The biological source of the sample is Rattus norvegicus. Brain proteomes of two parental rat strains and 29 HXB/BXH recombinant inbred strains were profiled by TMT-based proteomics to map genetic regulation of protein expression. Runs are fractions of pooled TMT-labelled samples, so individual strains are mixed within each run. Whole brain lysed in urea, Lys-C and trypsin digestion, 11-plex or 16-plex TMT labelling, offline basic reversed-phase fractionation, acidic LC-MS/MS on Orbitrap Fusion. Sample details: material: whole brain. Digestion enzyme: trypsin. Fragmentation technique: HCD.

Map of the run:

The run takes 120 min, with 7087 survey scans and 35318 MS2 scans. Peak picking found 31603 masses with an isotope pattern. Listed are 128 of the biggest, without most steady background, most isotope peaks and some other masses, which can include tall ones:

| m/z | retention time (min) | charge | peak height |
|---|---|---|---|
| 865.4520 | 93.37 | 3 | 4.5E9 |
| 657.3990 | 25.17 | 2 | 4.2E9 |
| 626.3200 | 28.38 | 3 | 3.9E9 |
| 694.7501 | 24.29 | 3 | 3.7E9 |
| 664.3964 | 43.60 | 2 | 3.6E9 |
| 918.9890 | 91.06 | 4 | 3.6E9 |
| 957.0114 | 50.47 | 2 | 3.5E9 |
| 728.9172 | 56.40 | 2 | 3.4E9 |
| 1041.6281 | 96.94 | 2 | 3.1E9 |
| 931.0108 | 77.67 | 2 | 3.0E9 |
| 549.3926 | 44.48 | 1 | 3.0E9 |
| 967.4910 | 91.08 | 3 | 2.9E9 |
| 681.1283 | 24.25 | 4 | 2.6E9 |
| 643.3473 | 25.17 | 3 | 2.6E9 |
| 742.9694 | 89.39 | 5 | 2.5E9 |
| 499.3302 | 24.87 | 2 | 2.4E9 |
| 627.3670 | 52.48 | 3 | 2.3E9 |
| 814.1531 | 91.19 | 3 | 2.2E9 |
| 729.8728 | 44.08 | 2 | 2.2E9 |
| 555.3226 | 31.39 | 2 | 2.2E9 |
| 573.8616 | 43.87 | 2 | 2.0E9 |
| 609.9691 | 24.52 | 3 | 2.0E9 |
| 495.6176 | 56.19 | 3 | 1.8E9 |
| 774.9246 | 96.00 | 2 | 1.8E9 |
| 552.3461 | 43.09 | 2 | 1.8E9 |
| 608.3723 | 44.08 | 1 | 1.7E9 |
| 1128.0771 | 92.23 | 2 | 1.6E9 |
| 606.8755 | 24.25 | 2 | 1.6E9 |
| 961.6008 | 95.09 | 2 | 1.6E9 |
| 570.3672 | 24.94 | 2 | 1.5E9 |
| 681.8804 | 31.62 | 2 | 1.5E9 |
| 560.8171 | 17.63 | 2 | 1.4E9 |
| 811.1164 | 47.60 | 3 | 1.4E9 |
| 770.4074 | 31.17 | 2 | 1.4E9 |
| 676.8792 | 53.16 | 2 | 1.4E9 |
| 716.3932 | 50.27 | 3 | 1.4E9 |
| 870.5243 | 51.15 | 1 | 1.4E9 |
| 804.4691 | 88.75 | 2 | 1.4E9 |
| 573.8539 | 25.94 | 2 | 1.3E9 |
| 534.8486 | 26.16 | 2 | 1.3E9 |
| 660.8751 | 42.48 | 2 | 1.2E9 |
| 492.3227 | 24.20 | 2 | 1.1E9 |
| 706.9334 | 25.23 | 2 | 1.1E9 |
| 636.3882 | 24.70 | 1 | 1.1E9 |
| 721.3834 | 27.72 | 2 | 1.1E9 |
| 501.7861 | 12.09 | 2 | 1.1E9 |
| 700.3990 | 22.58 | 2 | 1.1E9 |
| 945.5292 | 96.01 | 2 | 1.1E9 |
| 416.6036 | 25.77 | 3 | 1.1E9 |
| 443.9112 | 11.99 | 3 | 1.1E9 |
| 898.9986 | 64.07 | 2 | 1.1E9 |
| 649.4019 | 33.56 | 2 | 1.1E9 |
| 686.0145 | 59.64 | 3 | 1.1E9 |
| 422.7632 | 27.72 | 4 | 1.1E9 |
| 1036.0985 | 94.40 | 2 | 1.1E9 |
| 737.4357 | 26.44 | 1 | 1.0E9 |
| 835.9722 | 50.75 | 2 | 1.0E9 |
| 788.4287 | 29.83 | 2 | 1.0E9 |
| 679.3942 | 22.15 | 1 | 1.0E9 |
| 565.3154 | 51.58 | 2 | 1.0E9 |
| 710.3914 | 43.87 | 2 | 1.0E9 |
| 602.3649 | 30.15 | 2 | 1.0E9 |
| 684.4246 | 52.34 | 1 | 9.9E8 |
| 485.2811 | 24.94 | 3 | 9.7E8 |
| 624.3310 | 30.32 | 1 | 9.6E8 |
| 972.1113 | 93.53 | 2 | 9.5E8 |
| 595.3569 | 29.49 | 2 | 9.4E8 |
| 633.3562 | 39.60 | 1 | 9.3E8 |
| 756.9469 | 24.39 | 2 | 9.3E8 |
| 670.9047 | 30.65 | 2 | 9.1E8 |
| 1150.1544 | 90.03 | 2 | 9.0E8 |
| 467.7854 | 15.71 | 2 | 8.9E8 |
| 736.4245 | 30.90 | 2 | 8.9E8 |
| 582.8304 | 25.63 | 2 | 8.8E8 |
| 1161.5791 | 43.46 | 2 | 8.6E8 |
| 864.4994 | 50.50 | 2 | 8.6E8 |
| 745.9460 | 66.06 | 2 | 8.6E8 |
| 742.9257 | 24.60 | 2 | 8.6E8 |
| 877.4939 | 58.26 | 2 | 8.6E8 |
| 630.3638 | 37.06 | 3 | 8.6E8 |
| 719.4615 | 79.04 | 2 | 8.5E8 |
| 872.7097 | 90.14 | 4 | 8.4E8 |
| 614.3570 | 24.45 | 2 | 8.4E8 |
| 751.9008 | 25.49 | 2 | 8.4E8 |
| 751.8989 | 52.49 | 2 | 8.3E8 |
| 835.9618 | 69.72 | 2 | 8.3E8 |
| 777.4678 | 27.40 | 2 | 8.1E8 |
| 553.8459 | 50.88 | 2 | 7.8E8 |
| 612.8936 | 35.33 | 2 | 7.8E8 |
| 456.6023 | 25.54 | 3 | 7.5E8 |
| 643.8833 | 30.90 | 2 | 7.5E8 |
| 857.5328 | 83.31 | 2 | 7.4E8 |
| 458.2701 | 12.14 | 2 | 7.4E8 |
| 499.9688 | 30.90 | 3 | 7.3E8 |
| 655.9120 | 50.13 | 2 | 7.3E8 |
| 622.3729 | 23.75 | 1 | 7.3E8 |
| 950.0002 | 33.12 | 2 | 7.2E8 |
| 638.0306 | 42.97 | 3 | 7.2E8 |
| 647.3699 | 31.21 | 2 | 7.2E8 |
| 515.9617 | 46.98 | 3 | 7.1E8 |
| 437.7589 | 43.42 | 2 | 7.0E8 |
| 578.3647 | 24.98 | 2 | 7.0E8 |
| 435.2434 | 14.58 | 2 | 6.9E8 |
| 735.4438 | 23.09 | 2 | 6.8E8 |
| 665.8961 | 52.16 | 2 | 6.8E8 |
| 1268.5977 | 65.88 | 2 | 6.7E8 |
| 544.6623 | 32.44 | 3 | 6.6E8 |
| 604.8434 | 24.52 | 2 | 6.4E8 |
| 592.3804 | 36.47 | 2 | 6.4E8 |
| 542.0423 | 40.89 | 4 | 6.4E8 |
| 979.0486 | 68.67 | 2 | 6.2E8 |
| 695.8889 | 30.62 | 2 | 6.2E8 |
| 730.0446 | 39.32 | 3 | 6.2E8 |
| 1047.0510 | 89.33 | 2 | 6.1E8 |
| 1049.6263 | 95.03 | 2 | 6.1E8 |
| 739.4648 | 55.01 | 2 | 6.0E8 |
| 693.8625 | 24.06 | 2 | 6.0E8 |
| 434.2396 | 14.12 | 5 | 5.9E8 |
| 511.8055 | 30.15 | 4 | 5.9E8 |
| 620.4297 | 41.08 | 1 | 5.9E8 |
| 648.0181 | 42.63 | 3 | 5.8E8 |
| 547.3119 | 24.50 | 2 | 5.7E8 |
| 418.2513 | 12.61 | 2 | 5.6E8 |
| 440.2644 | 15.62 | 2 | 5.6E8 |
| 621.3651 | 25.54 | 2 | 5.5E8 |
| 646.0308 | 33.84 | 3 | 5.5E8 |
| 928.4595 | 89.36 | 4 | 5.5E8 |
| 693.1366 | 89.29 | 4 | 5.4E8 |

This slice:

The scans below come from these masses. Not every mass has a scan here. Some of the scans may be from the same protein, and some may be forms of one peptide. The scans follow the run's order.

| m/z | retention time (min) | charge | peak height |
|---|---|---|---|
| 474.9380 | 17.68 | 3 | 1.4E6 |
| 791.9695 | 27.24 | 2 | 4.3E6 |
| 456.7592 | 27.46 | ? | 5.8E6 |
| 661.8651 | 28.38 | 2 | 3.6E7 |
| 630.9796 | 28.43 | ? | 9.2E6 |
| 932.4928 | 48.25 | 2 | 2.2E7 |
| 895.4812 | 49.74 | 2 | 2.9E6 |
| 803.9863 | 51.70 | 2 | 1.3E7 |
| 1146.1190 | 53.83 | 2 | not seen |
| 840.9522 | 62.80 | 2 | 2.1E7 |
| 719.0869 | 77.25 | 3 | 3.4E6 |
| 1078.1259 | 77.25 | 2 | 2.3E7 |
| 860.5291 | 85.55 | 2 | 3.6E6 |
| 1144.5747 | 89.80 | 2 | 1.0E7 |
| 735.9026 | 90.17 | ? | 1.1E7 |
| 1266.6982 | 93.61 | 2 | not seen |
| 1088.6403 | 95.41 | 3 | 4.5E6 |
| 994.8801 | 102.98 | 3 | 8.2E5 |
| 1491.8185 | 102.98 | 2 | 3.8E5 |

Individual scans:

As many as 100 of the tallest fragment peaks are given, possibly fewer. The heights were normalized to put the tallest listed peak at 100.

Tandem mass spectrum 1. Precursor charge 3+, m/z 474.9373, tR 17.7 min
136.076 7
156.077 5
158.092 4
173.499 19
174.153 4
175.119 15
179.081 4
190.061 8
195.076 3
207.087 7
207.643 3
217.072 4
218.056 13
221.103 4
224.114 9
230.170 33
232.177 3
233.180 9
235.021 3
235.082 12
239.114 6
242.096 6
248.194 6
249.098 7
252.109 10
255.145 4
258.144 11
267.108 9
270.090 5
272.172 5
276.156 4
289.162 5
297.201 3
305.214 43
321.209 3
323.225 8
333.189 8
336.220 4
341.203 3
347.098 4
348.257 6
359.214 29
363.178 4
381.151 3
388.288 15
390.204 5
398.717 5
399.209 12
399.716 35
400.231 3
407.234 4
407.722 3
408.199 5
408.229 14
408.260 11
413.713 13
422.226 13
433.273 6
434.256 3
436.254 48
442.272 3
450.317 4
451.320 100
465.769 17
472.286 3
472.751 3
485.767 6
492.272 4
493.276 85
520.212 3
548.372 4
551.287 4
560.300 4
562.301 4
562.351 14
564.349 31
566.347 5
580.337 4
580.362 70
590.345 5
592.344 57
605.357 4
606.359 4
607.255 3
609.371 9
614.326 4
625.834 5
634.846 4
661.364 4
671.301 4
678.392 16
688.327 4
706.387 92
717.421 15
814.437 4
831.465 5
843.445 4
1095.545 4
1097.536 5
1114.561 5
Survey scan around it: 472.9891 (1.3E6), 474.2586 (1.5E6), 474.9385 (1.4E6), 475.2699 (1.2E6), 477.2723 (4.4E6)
Putative peptide: (+304.21)-MGVNHEK(+304.21)
Confidence: confident, 99%
Could also be: none close
From: Glyceraldehyde-3-phosphate dehydrogenase (Gapdh, P04797)
Peak annotations: 224.114: internal NH-CO, 239.114: internal HE-CO, 249.098: internal HE-H2O, 252.109: internal NH, 267.108: internal HE, 305.214: tag ion, 359.214: y(3)(2+), 381.151: internal NHE, 407.234: y(4)-H2O(2+), 407.722: y(4)-NH3(2+), 408.199: internal GVNH, 408.260: a(1), 413.713: b(5)-NH3(2+), 422.226: b(5)(2+), 436.254: b(1), 451.320: y(1), 465.769: y(5)(2+), 485.767: y(6)-NH3(2+), 493.276: b(2), 562.351: y(2)-H2O, 564.349: a(3), 580.362: y(2), 592.344: b(3), 678.392: a(4), 706.387: b(4), 717.421: y(3), 814.437: y(4)-NH3, 831.465: y(4), 843.445: b(5)

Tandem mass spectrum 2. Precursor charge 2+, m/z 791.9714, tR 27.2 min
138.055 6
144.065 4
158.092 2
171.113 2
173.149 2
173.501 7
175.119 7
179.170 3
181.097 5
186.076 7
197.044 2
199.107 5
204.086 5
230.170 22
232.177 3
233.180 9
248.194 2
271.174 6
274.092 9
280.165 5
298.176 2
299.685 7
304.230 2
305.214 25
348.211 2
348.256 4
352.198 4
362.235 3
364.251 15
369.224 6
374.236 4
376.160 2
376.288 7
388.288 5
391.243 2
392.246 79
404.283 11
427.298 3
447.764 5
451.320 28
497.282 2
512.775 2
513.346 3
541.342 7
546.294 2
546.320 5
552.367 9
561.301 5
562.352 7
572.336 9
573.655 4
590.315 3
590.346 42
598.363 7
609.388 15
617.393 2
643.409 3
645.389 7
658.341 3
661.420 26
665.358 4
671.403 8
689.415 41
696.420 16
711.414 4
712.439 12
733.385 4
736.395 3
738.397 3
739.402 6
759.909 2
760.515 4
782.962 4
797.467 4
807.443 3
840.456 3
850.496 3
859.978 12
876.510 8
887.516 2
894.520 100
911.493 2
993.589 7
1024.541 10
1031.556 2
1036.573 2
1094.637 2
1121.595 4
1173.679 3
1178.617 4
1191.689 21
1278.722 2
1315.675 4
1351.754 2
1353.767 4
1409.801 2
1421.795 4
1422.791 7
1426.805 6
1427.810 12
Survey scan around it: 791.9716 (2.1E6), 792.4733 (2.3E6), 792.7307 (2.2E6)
Putative peptide: (+304.21)-SPTVPTSGTK(+304.21)
Confidence: confident, 99%
Could also be: none close
From: Calmodulin-regulated spectrin-associated protein 1 (Camsap1, D3Z8E6)
Peak annotations: 171.113: internal PT-CO, 181.097: internal PT-H2O, 199.107: internal PT, 280.165: internal PTV-H2O, 298.176: internal PTV, 305.214: tag ion, 364.251: a(1), 392.246: b(1), 447.764: y(6)(2+), 451.320: y(1), 552.367: y(2), 562.352: a(3), 572.336: b(3)-H2O, 590.346: b(3), 609.388: y(3), 661.420: a(4), 671.403: b(4)-H2O, 689.415: b(4), 696.420: y(4), 782.962: parent-H2O(2+), 797.467: y(5), 876.510: y(6)-H2O, 887.516: b(6), 894.520: y(6), 993.589: y(7), 1094.637: y(8), 1173.679: y(9)-H2O, 1191.689: y(9)

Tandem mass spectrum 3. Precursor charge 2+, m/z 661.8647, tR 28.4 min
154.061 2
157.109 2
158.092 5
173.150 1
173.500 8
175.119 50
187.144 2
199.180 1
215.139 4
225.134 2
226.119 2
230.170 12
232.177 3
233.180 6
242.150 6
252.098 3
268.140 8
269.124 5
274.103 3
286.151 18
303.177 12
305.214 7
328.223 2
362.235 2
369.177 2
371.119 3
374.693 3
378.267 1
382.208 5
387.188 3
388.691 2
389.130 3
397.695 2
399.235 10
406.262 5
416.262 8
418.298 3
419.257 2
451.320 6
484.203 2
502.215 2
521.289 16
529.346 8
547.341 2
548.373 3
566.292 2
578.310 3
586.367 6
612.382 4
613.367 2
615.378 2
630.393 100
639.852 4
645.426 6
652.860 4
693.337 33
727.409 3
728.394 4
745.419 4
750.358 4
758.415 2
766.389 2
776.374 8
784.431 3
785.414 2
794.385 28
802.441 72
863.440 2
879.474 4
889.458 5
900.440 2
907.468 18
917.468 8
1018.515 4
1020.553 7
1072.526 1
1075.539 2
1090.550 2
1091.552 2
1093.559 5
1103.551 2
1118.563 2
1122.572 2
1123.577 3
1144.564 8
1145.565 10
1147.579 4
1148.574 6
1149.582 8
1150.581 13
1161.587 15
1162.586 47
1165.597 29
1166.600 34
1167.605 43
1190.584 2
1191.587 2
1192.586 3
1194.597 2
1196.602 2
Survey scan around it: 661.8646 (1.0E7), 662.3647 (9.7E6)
Putative peptide: (+304.21)-TDGDTLLQR
Confidence: confident, 99%
Could also be: none close
From: Sodium- and chloride-dependent glycine transporter 1 (Slc6a9, P28572)
Peak annotations: 157.109: y(1)-H2O, 158.092: y(1)-NH3, 175.119: y(1), 187.144: internal TL-CO, 215.139: internal TL, 242.150: internal LQ, 274.103: internal GDT, 286.151: y(2)-NH3, 303.177: y(2), 305.214: tag ion, 328.223: internal TLL, 378.267: a(1), 387.188: internal GDTL, 389.130: internal DGDT, 399.235: y(3)-NH3, 406.262: b(1), 416.262: y(3), 521.289: b(2), 529.346: y(4), 578.310: b(3), 612.382: y(5)-H2O, 613.367: y(5)-NH3, 630.393: y(5), 652.860: parent-H2O(2+), 693.337: b(4), 727.409: y(6)-H2O, 728.394: y(6)-NH3, 745.419: y(6), 766.389: a(5), 776.374: b(5)-H2O, 784.431: y(7)-H2O, 785.414: y(7)-NH3, 794.385: b(5), 802.441: y(7), 879.474: a(6), 889.458: b(6)-H2O, 900.440: y(8)-NH3, 907.468: b(6), 917.468: y(8), 1020.553: b(7)

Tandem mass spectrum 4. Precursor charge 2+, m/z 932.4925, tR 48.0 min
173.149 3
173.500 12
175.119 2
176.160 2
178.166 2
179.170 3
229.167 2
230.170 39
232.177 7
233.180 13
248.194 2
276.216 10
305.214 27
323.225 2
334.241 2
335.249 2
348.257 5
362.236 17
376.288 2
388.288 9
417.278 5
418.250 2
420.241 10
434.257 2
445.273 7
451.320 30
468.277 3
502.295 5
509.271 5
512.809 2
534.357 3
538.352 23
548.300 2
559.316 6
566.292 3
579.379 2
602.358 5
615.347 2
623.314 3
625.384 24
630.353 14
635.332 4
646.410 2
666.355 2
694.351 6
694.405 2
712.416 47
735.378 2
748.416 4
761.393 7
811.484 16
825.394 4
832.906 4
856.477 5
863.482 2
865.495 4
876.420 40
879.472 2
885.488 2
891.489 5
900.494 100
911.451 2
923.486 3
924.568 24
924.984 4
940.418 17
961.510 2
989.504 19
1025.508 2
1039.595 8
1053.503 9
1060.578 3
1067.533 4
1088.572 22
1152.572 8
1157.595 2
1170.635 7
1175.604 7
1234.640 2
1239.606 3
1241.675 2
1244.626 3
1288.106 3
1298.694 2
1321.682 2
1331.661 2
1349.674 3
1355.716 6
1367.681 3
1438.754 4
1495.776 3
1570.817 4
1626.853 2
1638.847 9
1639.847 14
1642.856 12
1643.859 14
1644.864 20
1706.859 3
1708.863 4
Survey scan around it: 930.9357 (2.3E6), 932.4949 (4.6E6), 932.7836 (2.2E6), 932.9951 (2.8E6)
Putative peptide: (+304.21)-GM(+15.99)GGAMDLVSSSK(+304.21)
Confidence: confident, 99%
Could also be: none close
From: Succinyl-CoA:3-ketoacid coenzyme A transferase 1, mitochondrial (Oxct1, B2GV06)
Peak annotations: 305.214: tag ion, 334.241: a(1), 362.236: b(1), 445.273: b(2)-CH4SO, 451.320: y(1), 502.295: b(3)-CH4SO, 509.271: b(2), 538.352: y(2), 559.316: b(4)-CH4SO, 566.292: b(3), 623.314: b(4), 625.384: y(3), 630.353: b(5)-CH4SO, 666.355: a(5), 694.351: b(5), 694.405: y(4)-H2O, 712.416: y(4), 761.393: b(6)-CH4SO, 811.484: y(5), 825.394: b(6), 876.420: b(7)-CH4SO, 900.494: parent-CH4SO(2+), 923.486: parent-H2O(2+), 924.568: y(6), 940.418: b(7), 989.504: b(8)-CH4SO, 1025.508: a(8), 1039.595: y(7), 1053.503: b(8), 1088.572: b(9)-CH4SO, 1152.572: b(9), 1170.635: y(8), 1175.604: b(10)-CH4SO, 1239.606: b(10), 1241.675: y(9), 1298.694: y(10), 1349.674: b(12)-CH4SO, 1355.716: y(11), 1438.754: y(12)-CH4SO

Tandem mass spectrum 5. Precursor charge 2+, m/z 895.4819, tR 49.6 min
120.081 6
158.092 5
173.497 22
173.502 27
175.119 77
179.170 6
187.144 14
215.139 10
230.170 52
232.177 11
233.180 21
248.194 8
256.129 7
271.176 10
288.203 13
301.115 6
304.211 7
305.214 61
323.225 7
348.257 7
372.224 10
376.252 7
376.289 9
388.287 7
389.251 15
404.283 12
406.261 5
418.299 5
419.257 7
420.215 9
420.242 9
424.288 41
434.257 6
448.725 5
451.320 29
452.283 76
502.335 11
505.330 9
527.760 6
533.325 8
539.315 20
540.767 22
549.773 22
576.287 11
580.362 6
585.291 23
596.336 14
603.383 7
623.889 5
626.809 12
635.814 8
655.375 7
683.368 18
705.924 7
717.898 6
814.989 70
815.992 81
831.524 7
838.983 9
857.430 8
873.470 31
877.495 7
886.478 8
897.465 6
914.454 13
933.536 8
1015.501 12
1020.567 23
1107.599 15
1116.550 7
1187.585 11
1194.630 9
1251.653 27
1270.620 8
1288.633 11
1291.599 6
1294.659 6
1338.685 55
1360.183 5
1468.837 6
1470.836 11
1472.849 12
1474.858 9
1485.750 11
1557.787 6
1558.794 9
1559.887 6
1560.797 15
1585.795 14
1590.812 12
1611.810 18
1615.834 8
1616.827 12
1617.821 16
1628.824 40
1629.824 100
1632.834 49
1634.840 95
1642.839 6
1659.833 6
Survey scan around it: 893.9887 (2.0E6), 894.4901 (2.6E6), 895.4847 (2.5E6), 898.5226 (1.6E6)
Putative peptide: (+304.21)-FSGSSSGTTATLTIR
Confidence: confident, 99%
Could also be: none close
From: RCG36607 (rCG_36607, A6JSE0)
Peak annotations: 120.081: immonium F, 158.092: y(1)-NH3, 175.119: y(1), 271.176: y(2)-NH3, 288.203: y(2), 305.214: tag ion, 372.224: y(3)-NH3, 389.251: y(3), 424.288: a(1), 452.283: b(1), 502.335: y(4), 539.315: b(2), 596.336: b(3), 603.383: y(5), 655.375: a(4), 683.368: b(4), 857.430: b(6), 886.478: parent-H2O(2+), 914.454: b(7), 933.536: y(9), 1015.501: b(8), 1020.567: y(10), 1107.599: y(11), 1116.550: b(9), 1187.585: b(10), 1194.630: y(12), 1251.653: y(13), 1270.620: b(11)-H2O, 1288.633: b(11), 1338.685: y(14)

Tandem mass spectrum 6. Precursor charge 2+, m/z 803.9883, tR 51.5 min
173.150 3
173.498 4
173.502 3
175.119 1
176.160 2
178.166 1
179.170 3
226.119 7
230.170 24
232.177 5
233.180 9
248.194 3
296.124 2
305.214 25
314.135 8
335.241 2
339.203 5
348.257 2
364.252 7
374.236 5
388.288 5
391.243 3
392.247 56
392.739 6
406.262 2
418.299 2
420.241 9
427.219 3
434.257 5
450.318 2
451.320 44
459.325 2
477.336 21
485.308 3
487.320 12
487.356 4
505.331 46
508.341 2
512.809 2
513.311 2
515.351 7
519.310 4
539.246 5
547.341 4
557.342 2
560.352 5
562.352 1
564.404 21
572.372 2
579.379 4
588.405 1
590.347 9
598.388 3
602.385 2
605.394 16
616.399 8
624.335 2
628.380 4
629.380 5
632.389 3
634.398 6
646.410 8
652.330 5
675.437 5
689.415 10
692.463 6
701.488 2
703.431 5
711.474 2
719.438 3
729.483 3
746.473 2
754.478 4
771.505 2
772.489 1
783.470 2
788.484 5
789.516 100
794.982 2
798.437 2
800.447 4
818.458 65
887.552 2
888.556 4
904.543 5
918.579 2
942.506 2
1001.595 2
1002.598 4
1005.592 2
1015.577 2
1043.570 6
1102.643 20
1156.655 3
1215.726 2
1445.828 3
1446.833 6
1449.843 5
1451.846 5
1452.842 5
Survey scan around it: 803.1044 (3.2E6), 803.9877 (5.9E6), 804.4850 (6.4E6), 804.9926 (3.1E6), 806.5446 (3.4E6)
Putative peptide: (+304.21)-SLPTDPQLK(+304.21)
Confidence: confident, 99%
Could also be: none close
From: GRAM domain containing 4 (Gramd4, A0ABK0L2H7)
Peak annotations: 226.119: internal PQ, 296.124: internal PTD-H2O, 305.214: tag ion, 314.135: internal PTD, 339.203: internal PQL, 364.252: a(1), 392.247: b(1), 427.219: internal LPTD, 451.320: y(1), 477.336: a(2), 487.320: b(2)-H2O, 505.331: b(2), 539.246: internal PTDPQ, 564.404: y(2), 602.385: b(3), 652.330: internal PTDPQL, 675.437: y(3)-NH3, 692.463: y(3), 703.431: b(4), 771.505: y(4)-H2O, 772.489: y(4)-NH3, 789.516: y(4), 794.982: parent-H2O(2+), 800.447: b(5)-H2O, 818.458: b(5), 904.543: y(5), 1005.592: y(6), 1015.577: a(7), 1043.570: b(7), 1102.643: y(7), 1156.655: b(8), 1215.726: y(8)

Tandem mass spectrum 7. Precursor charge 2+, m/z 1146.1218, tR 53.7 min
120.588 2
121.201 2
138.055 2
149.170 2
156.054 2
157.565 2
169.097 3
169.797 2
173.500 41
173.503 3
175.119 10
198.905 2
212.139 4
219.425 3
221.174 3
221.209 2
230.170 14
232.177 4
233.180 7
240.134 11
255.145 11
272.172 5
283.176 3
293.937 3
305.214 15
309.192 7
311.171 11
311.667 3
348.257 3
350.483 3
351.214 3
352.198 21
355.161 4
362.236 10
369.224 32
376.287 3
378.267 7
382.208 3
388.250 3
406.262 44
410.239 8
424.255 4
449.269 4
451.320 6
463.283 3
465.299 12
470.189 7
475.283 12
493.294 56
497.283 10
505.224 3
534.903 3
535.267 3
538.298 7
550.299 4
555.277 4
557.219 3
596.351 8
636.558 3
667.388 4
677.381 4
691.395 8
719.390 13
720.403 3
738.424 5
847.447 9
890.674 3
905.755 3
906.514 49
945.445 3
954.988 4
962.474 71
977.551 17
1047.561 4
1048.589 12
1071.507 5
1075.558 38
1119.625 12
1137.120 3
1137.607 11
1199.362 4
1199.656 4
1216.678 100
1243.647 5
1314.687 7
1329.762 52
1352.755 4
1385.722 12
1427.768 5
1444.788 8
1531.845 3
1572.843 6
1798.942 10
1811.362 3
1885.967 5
Putative peptide: (+304.21)-TSPEQDLPAAAPAAAVQPPR
Confidence: confident, 99%
Could also be: none close
From: Sodium- and chloride-dependent glycine transporter 2 (Slc6a5, P58295)
Peak annotations: 169.097: internal PA, 175.119: y(1), 240.134: internal PAA, 255.145: y(2)-NH3, 272.172: y(2), 305.214: tag ion, 311.171: internal PAAA, 351.214: y(3)-H2O, 352.198: y(3)-NH3, 355.161: internal PEQ, 369.224: y(3), 378.267: a(1), 406.262: b(1), 410.239: internal PAAAV, 465.299: a(2), 470.189: internal PEQD, 475.283: b(2)-H2O, 493.294: b(2), 497.283: y(4), 538.298: internal PAAAVQ, 596.351: y(5), 667.388: y(6), 691.395: a(4), 719.390: b(4), 738.424: y(7), 847.447: b(5), 906.514: y(9), 945.445: b(6)-NH3, 962.474: b(6), 977.551: y(10), 1047.561: a(7), 1048.589: y(11), 1075.558: b(7), 1119.625: y(12), 1137.120: parent-H2O(2+), 1137.607: parent-NH3(2+), 1199.656: y(13)-NH3, 1216.678: y(13), 1243.647: b(9), 1314.687: b(10), 1329.762: y(14), 1385.722: b(11), 1427.768: y(15)-NH3, 1444.788: y(15), 1572.843: y(16), 1798.942: y(18), 1885.967: y(19)

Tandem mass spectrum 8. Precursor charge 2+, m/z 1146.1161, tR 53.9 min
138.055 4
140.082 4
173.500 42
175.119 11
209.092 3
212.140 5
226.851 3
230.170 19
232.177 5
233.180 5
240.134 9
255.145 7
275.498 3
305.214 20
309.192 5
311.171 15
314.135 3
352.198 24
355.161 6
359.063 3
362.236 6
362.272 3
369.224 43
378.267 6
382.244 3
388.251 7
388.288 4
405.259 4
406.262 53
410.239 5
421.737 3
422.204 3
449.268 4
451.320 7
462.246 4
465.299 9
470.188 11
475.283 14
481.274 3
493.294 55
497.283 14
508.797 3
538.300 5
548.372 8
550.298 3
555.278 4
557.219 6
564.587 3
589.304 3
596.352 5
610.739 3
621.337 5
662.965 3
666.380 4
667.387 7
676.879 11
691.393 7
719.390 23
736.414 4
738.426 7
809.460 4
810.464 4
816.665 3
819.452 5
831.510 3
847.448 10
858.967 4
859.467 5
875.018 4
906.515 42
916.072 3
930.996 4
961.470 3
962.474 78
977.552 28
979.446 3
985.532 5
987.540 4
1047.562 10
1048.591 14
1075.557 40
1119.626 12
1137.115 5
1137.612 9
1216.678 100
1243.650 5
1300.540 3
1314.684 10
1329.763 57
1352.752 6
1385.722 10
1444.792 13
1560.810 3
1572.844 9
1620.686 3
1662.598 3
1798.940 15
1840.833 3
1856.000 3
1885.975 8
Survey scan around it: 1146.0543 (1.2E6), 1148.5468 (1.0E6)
The same precursor as scan 7 and at about the same time. Recurring here: scan 7's y(11), y(12), y(13), y(14), y(15), y(16), y(18) and y(19).
Putative peptide: (+304.21)-TSPEQDLPAAAPAAAVQPPR
Confidence: confident, 99%
Could also be: none close
From: Sodium- and chloride-dependent glycine transporter 2 (Slc6a5, P58295)
Peak annotations: 175.119: y(1), 240.134: internal PAA, 255.145: y(2)-NH3, 305.214: tag ion, 311.171: internal PAAA, 314.135: internal SPE, 352.198: y(3)-NH3, 355.161: internal PEQ, 369.224: y(3), 378.267: a(1), 406.262: b(1), 410.239: internal PAAAV, 465.299: a(2), 470.188: internal PEQD, 475.283: b(2)-H2O, 493.294: b(2), 497.283: y(4), 538.300: internal PAAAVQ, 596.352: y(5), 667.387: y(6), 691.393: a(4), 719.390: b(4), 738.426: y(7), 809.460: y(8), 819.452: a(5), 847.448: b(5), 906.515: y(9), 962.474: b(6), 977.552: y(10), 1047.562: a(7), 1048.591: y(11), 1075.557: b(7), 1119.626: y(12), 1137.115: parent-H2O(2+), 1137.612: parent-NH3(2+), 1216.678: y(13), 1243.650: b(9), 1314.684: b(10), 1329.763: y(14), 1385.722: b(11), 1444.792: y(15), 1572.844: y(16), 1798.940: y(18), 1885.975: y(19)

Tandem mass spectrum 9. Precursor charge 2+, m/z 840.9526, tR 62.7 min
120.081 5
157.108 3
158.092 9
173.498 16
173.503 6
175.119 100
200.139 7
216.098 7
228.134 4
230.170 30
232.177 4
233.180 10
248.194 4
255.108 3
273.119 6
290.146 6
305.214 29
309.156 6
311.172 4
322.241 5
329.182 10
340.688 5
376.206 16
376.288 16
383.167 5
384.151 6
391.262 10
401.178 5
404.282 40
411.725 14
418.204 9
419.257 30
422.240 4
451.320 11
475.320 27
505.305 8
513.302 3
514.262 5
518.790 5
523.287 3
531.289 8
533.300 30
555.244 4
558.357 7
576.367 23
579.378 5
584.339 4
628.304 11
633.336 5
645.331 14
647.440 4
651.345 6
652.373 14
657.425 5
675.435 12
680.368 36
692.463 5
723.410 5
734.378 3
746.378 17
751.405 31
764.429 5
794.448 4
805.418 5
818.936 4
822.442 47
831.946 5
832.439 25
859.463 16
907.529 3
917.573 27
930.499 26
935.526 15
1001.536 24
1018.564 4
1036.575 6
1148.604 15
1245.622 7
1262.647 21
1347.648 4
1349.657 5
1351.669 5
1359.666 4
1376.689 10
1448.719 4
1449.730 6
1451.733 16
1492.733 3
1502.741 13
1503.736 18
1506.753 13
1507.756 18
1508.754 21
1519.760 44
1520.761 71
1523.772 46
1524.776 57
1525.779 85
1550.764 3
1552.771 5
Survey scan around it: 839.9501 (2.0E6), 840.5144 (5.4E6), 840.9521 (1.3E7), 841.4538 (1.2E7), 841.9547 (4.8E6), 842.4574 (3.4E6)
Putative peptide: (+304.21)-NNFAALTNLQDR
Confidence: confident, 99%
Could also be: none close
From: 3',5'-cyclic-AMP phosphodiesterase 4D (Pde4d, P14270)
Peak annotations: 120.081: immonium F, 157.108: y(1)-H2O, 158.092: y(1)-NH3, 175.119: y(1), 273.119: y(2)-NH3, 290.146: y(2), 305.214: tag ion, 311.172: internal LTN-H2O, 329.182: internal LTN, 391.262: a(1), 401.178: y(3)-NH3, 418.204: y(3), 419.257: b(1), 505.305: a(2), 514.262: y(4)-NH3, 531.289: y(4), 533.300: b(2), 628.304: y(5)-NH3, 645.331: y(5), 652.373: a(3), 680.368: b(3), 723.410: a(4), 734.378: b(4)-NH3, 746.378: y(6), 751.405: b(4), 794.448: a(5), 805.418: b(5)-NH3, 822.442: b(5), 831.946: parent-H2O(2+), 832.439: parent-NH3(2+), 859.463: y(7), 907.529: a(6), 930.499: y(8), 935.526: b(6), 1001.536: y(9), 1018.564: b(7)-H2O, 1036.575: b(7), 1148.604: y(10), 1245.622: y(11)-NH3, 1262.647: y(11)

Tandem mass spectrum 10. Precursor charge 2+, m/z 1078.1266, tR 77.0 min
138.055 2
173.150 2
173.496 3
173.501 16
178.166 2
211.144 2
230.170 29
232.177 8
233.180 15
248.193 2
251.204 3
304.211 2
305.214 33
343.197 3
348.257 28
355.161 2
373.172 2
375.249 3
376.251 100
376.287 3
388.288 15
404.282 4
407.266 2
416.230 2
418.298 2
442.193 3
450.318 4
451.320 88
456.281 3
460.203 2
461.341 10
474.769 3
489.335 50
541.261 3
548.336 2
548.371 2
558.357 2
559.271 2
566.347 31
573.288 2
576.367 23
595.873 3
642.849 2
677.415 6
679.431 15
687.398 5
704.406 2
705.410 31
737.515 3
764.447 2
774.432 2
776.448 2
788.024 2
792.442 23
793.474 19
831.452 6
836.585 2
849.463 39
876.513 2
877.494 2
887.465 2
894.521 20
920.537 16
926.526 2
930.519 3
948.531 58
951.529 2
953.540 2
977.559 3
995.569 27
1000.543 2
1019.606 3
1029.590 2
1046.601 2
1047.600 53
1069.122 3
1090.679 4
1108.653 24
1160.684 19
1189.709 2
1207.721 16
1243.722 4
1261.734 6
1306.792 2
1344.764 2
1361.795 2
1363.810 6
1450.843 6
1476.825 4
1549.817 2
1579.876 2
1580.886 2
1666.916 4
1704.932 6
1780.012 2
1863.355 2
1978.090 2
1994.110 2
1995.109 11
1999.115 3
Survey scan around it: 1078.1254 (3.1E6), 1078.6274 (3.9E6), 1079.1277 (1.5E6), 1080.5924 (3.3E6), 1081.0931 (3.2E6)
Putative peptide: (+304.21)-AISESGVVLTTNLDK(+304.21)
Confidence: confident, 99%
Could also be: none close
From: Carboxylesterase 1C (Ces1c, P10959)
Peak annotations: 305.214: tag ion, 343.197: internal SGVV, 348.257: a(1), 373.172: internal ESGV, 376.251: b(1), 451.320: y(1), 461.341: a(2), 489.335: b(2), 548.336: y(2)-H2O, 548.371: a(3), 558.357: b(3)-H2O, 566.347: y(2), 576.367: b(3), 677.415: a(4), 679.431: y(3), 687.398: b(4)-H2O, 705.410: b(4), 764.447: a(5), 774.432: b(5)-H2O, 776.448: y(4)-NH3, 792.442: b(5), 793.474: y(4), 831.452: b(6)-H2O, 849.463: b(6), 876.513: y(5)-H2O, 877.494: y(5)-NH3, 894.521: y(5), 920.537: a(7), 930.519: b(7)-H2O, 948.531: b(7), 977.559: y(6)-H2O, 995.569: y(6), 1019.606: a(8), 1029.590: b(8)-H2O, 1047.600: b(8), 1069.122: parent-H2O(2+), 1108.653: y(7), 1160.684: b(9), 1189.709: y(8)-H2O, 1207.721: y(8), 1243.722: b(10)-H2O, 1261.734: b(10), 1306.792: y(9), 1344.764: b(11)-H2O, 1363.810: y(10), 1450.843: y(11), 1476.825: b(12), 1579.876: y(12), 1580.886: y(12)+i, 1666.916: y(13), 1704.932: b(14), 1780.012: y(14)

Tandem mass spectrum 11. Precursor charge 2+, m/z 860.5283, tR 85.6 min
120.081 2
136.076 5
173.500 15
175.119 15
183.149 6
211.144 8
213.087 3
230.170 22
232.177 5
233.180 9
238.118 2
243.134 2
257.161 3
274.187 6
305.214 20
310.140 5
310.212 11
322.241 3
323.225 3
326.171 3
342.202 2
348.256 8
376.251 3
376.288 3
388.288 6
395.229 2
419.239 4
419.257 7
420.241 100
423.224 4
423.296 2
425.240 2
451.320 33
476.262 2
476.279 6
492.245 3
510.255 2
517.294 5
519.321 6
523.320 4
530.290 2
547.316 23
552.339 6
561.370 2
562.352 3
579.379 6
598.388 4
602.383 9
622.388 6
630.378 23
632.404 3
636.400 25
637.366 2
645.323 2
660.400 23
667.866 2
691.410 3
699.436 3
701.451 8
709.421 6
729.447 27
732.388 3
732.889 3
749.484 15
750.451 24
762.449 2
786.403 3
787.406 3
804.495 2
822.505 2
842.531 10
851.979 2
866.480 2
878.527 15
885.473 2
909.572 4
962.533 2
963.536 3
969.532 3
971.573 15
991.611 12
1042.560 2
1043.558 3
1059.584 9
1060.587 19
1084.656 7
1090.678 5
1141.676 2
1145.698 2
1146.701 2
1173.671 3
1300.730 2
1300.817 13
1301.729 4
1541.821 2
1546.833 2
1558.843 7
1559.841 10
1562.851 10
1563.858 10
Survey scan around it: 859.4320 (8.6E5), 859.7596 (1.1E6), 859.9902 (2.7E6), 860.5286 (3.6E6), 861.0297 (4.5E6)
Putative peptide: (+304.21)-DPLVIELGQK(+304.21)
Confidence: confident, 99%
Could also be: none close
From: peptidylprolyl isomerase (Fkbp11, A6KCA2)
Peak annotations: 183.149: internal PL-CO, 211.144: internal PL, 243.134: internal IE, 305.214: tag ion, 310.212: internal PLV, 342.202: internal VIE, 420.241: b(1), 423.296: internal PLVI, 451.320: y(1), 517.294: b(2), 552.339: internal PLVIE, 561.370: y(2)-H2O, 562.352: y(2)-NH3, 579.379: y(2), 602.383: y(8)(2+), 630.378: b(3), 636.400: y(3), 701.451: a(4), 729.447: b(4), 749.484: y(4), 842.531: b(5), 878.527: y(5), 971.573: b(6), 991.611: y(6), 1084.656: b(7), 1090.678: y(7), 1141.676: b(8), 1300.817: y(9)

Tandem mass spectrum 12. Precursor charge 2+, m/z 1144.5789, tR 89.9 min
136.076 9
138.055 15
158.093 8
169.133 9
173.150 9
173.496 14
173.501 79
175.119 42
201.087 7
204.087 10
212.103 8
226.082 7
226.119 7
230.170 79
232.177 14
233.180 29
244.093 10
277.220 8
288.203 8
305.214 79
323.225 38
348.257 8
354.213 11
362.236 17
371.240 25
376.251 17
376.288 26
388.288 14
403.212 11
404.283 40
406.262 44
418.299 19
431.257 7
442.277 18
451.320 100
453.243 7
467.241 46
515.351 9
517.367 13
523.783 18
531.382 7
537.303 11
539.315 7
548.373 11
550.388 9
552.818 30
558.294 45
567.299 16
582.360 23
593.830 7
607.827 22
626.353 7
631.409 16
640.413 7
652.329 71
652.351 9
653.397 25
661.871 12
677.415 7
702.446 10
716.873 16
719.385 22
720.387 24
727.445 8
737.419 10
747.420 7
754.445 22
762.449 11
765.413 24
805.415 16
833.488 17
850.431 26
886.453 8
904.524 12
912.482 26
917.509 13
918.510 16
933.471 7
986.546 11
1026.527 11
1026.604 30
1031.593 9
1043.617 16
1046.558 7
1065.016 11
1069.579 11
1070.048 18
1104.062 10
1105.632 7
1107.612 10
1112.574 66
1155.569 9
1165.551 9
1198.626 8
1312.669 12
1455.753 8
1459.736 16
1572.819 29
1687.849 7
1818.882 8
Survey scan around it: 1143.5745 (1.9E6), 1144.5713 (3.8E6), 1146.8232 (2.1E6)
Putative peptide: (+304.21)-TMDIFNEM(+15.99)QMSVVAPVR
Confidence: probable, 95%
Could also be: none close
From: Reticulon-4 (Rtn4, Q9JK11)
Peak annotations: 158.093: y(1)-NH3, 175.119: y(1), 305.214: tag ion, 354.213: y(3)-NH3, 371.240: y(3), 406.262: b(1), 442.277: y(4), 537.303: b(2), 558.294: y(10)-H2O(2+), 567.299: y(10)(2+), 640.413: y(6), 652.329: b(3), 727.445: y(7), 737.419: a(4), 765.413: b(4), 912.482: b(5), 986.546: y(9), 1026.527: b(6), 1069.579: y(10)-CH4SO, 1112.574: parent-CH4SO(2+), 1155.569: b(7), 1198.626: y(11)-CH4SO, 1312.669: y(12)-CH4SO, 1459.736: y(13)-CH4SO, 1572.819: y(14)-CH4SO, 1687.849: y(15)-CH4SO, 1818.882: y(16)-CH4SO

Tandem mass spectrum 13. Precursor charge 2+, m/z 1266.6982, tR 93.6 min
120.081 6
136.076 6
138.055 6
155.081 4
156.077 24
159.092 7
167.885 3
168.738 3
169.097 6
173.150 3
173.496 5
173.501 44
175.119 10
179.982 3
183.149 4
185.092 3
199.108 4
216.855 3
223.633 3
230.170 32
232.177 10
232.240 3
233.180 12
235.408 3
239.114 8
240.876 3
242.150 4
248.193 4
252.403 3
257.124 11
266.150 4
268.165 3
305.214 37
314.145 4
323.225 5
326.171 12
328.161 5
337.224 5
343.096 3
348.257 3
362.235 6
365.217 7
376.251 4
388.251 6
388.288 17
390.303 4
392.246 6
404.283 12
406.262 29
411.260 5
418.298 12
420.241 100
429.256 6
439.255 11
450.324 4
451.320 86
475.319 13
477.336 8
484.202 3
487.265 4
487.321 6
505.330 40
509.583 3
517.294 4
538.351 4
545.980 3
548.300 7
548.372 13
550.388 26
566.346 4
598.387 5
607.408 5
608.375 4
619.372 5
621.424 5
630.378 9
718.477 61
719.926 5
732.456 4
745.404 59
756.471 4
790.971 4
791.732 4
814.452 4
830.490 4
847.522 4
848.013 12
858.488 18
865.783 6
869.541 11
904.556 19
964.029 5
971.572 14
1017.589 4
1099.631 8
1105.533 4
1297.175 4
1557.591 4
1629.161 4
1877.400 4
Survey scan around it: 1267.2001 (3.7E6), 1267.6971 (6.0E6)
Putative peptide: (+304.21)-DPLDIIQQGQTDWPAVK(+304.21)
Confidence: confident, 99%
Could also be: none close
From: Teneurin-2 (Tenm2, Q9R1K2)
Peak annotations: 159.092: immonium W, 268.165: internal PAV, 305.214: tag ion, 314.145: internal QQG, 326.171: internal PLD, 392.246: a(1), 420.241: b(1), 439.255: internal PLDI, 451.320: y(1), 517.294: b(2), 550.388: y(2), 621.424: y(3), 630.378: b(3), 718.477: y(4), 745.404: b(4), 830.490: a(5), 858.488: b(5), 904.556: y(5), 971.572: b(6), 1099.631: b(7)

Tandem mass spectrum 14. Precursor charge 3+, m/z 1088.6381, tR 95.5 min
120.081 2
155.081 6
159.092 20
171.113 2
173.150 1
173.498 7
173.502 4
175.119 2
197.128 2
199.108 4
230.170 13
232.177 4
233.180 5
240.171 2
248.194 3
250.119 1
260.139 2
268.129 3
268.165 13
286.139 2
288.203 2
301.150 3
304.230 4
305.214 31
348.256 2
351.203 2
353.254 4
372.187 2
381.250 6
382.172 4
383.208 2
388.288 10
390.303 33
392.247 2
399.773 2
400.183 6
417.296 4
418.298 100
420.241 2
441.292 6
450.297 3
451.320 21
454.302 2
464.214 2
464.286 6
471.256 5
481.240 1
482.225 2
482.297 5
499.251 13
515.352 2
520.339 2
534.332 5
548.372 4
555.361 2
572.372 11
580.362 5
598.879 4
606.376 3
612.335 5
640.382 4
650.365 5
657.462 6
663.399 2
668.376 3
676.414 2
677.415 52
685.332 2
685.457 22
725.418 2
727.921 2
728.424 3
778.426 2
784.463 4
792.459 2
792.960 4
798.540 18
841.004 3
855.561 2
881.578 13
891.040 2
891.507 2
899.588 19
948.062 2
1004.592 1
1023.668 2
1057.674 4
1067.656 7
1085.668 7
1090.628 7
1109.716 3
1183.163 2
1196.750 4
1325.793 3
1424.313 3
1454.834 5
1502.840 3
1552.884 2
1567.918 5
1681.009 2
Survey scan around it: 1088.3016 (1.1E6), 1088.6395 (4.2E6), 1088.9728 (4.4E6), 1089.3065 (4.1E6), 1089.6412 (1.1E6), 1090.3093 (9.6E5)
Putative peptide: (+304.21)-LPGILTWPTSNVIIEESK(+304.21)PEK(+304.21)
Confidence: confident, 99%
Could also be: none close
From: E3 ubiquitin-protein ligase TTC3 (Ttc3, D3ZSP7)
Peak annotations: 155.081: internal PG, 159.092: immonium W, 171.113: internal GI, 199.108: internal PT, 268.129: internal PTS-H2O, 268.165: internal PGI, 286.139: internal PTS, 301.150: internal SNV, 305.214: tag ion, 381.250: internal PGIL, 390.303: a(1), 400.183: internal PTSN, 418.298: b(1), 451.320: y(1), 482.297: internal PGILT, 499.251: internal PTSNV, 515.352: b(2), 520.339: internal SK(+304.21), 555.361: y(4)(2+), 572.372: b(3), 580.362: y(2), 598.879: y(5)(2+), 612.335: internal PTSNVI, 657.462: a(4), 663.399: y(6)(2+), 668.376: internal PGILTW, 677.415: y(3), 685.457: b(4), 727.921: y(7)(2+), 728.424: y(7)(2+)+i, 778.426: internal EESK(+304.21), 784.463: y(8)(2+), 798.540: b(5), 841.004: y(9)(2+), 881.578: b(6)-H2O, 899.588: b(6), 1057.674: a(7), 1067.656: b(7)-H2O, 1085.668: b(7), 1109.716: y(4), 1183.163: y(15)(2+), 1196.750: y(5), 1325.793: y(6), 1454.834: y(7), 1567.918: y(8), 1681.009: y(9)

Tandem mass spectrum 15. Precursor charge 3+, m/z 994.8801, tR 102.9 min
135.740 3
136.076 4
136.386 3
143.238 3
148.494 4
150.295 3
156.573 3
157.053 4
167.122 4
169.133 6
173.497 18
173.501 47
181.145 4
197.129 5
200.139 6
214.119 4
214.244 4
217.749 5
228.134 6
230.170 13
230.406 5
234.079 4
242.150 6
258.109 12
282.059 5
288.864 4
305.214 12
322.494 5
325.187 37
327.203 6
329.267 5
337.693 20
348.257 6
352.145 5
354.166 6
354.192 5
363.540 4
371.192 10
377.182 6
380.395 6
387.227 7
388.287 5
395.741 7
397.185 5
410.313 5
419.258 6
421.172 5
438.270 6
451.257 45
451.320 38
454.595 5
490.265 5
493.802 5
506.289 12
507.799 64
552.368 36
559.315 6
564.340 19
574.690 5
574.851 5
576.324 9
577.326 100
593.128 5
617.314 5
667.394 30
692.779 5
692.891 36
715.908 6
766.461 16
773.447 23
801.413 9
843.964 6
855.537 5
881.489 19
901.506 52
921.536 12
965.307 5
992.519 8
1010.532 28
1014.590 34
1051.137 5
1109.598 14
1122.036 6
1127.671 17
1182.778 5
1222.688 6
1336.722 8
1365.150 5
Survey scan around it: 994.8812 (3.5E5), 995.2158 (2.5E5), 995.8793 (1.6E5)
Putative peptide: (+304.21)-NSAPVQILQEYVNLVEDVDTK(+304.21)
Confidence: confident, 99%
Could also be: none close
From: Spermatogenesis-defective protein 39 homolog (Vipas39, Q5PQN6)
Peak annotations: 136.076: immonium Y, 169.133: internal PV-CO, 197.129: internal PV, 200.139: internal VQ-CO, 214.119: internal VN, 228.134: internal VQ, 242.150: internal QI, 258.109: internal QE, 305.214: tag ion, 325.187: internal PVQ, 327.203: internal VNL, 371.192: internal LQE, 377.182: internal YVN, 419.258: b(1), 421.172: internal QEY, 438.270: internal PVQI, 451.320: y(1), 490.265: internal YVNL, 506.289: b(2), 552.368: y(2), 559.315: b(3)-H2O, 577.326: b(3), 667.394: y(3), 766.461: y(4), 773.447: b(5), 881.489: y(5), 901.506: b(6), 992.519: y(6)-H2O, 1010.532: y(6), 1014.590: b(7), 1109.598: y(7), 1127.671: b(8), 1222.688: y(8), 1336.722: y(9)

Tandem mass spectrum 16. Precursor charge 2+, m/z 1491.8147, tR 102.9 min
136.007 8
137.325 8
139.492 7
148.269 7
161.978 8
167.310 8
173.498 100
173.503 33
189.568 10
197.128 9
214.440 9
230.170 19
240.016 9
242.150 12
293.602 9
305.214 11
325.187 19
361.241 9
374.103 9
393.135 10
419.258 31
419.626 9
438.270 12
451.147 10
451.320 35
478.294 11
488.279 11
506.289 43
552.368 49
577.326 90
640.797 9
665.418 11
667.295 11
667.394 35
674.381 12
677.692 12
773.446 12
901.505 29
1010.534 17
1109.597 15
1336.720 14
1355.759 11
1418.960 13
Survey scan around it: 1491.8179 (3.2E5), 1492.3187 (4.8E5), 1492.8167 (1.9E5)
Same neutral mass as scan 15, in a different charge state and at about the same time. Recurring here: scan 15's b(5), b(6), y(1), y(2), y(3), y(6), y(7) and y(9).
Putative peptide: (+304.21)-NSAPVQILQEYVNLVEDVDTK(+304.21)
Confidence: confident, 99%
Could also be: none close
From: Spermatogenesis-defective protein 39 homolog (Vipas39, Q5PQN6)
Peak annotations: 197.128: internal PV, 242.150: internal QI, 305.214: tag ion, 325.187: internal PVQ, 419.258: b(1), 438.270: internal PVQI, 451.320: y(1), 478.294: a(2), 488.279: b(2)-H2O, 506.289: b(2), 552.368: y(2), 577.326: b(3), 667.394: y(3), 674.381: b(4), 773.446: b(5), 901.505: b(6), 1010.534: y(6), 1109.597: y(7), 1336.720: y(9)

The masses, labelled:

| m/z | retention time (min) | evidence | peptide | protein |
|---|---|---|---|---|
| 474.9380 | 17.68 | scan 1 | (+304.21)-MGVNHEK(+304.21) | Gapdh |
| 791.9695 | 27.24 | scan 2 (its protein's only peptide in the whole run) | (+304.21)-SPTVPTSGTK(+304.21) | Camsap1 (rests on one peptide) |
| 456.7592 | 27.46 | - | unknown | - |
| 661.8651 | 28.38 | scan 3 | (+304.21)-TDGDTLLQR | Slc6a9 |
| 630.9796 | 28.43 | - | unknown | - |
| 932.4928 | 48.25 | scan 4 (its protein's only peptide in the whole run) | (+304.21)-GM(+15.99)GGAMDLVSSSK(+304.21) | Oxct1 (rests on one peptide) |
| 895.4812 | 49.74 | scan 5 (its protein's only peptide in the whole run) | (+304.21)-FSGSSSGTTATLTIR | RCG36607 (A6JSE0) (rests on one peptide) |
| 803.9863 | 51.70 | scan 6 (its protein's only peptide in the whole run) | (+304.21)-SLPTDPQLK(+304.21) | Gramd4 (rests on one peptide) |
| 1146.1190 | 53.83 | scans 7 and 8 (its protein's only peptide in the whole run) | (+304.21)-TSPEQDLPAAAPAAAVQPPR | Slc6a5 (rests on one peptide) |
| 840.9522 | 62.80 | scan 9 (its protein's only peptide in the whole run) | (+304.21)-NNFAALTNLQDR | Pde4d (rests on one peptide) |
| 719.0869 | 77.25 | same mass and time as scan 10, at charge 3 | (+304.21)-AISESGVVLTTNLDK(+304.21) | Ces1c |
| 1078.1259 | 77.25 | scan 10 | (+304.21)-AISESGVVLTTNLDK(+304.21) | Ces1c |
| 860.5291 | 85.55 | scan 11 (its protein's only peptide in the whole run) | (+304.21)-DPLVIELGQK(+304.21) | Fkbp11 (rests on one peptide) |
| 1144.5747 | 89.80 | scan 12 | (+304.21)-TMDIFNEM(+15.99)QMSVVAPVR | Rtn4 |
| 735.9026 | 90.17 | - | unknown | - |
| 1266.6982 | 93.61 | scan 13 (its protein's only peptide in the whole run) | (+304.21)-DPLDIIQQGQTDWPAVK(+304.21) | Tenm2 (rests on one peptide) |
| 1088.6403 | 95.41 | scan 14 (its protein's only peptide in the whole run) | (+304.21)-LPGILTWPTSNVIIEESK(+304.21)PEK(+304.21) | Ttc3 (rests on one peptide) |
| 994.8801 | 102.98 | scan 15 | (+304.21)-NSAPVQILQEYVNLVEDVDTK(+304.21) | Vipas39 |
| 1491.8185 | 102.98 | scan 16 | (+304.21)-NSAPVQILQEYVNLVEDVDTK(+304.21) | Vipas39 |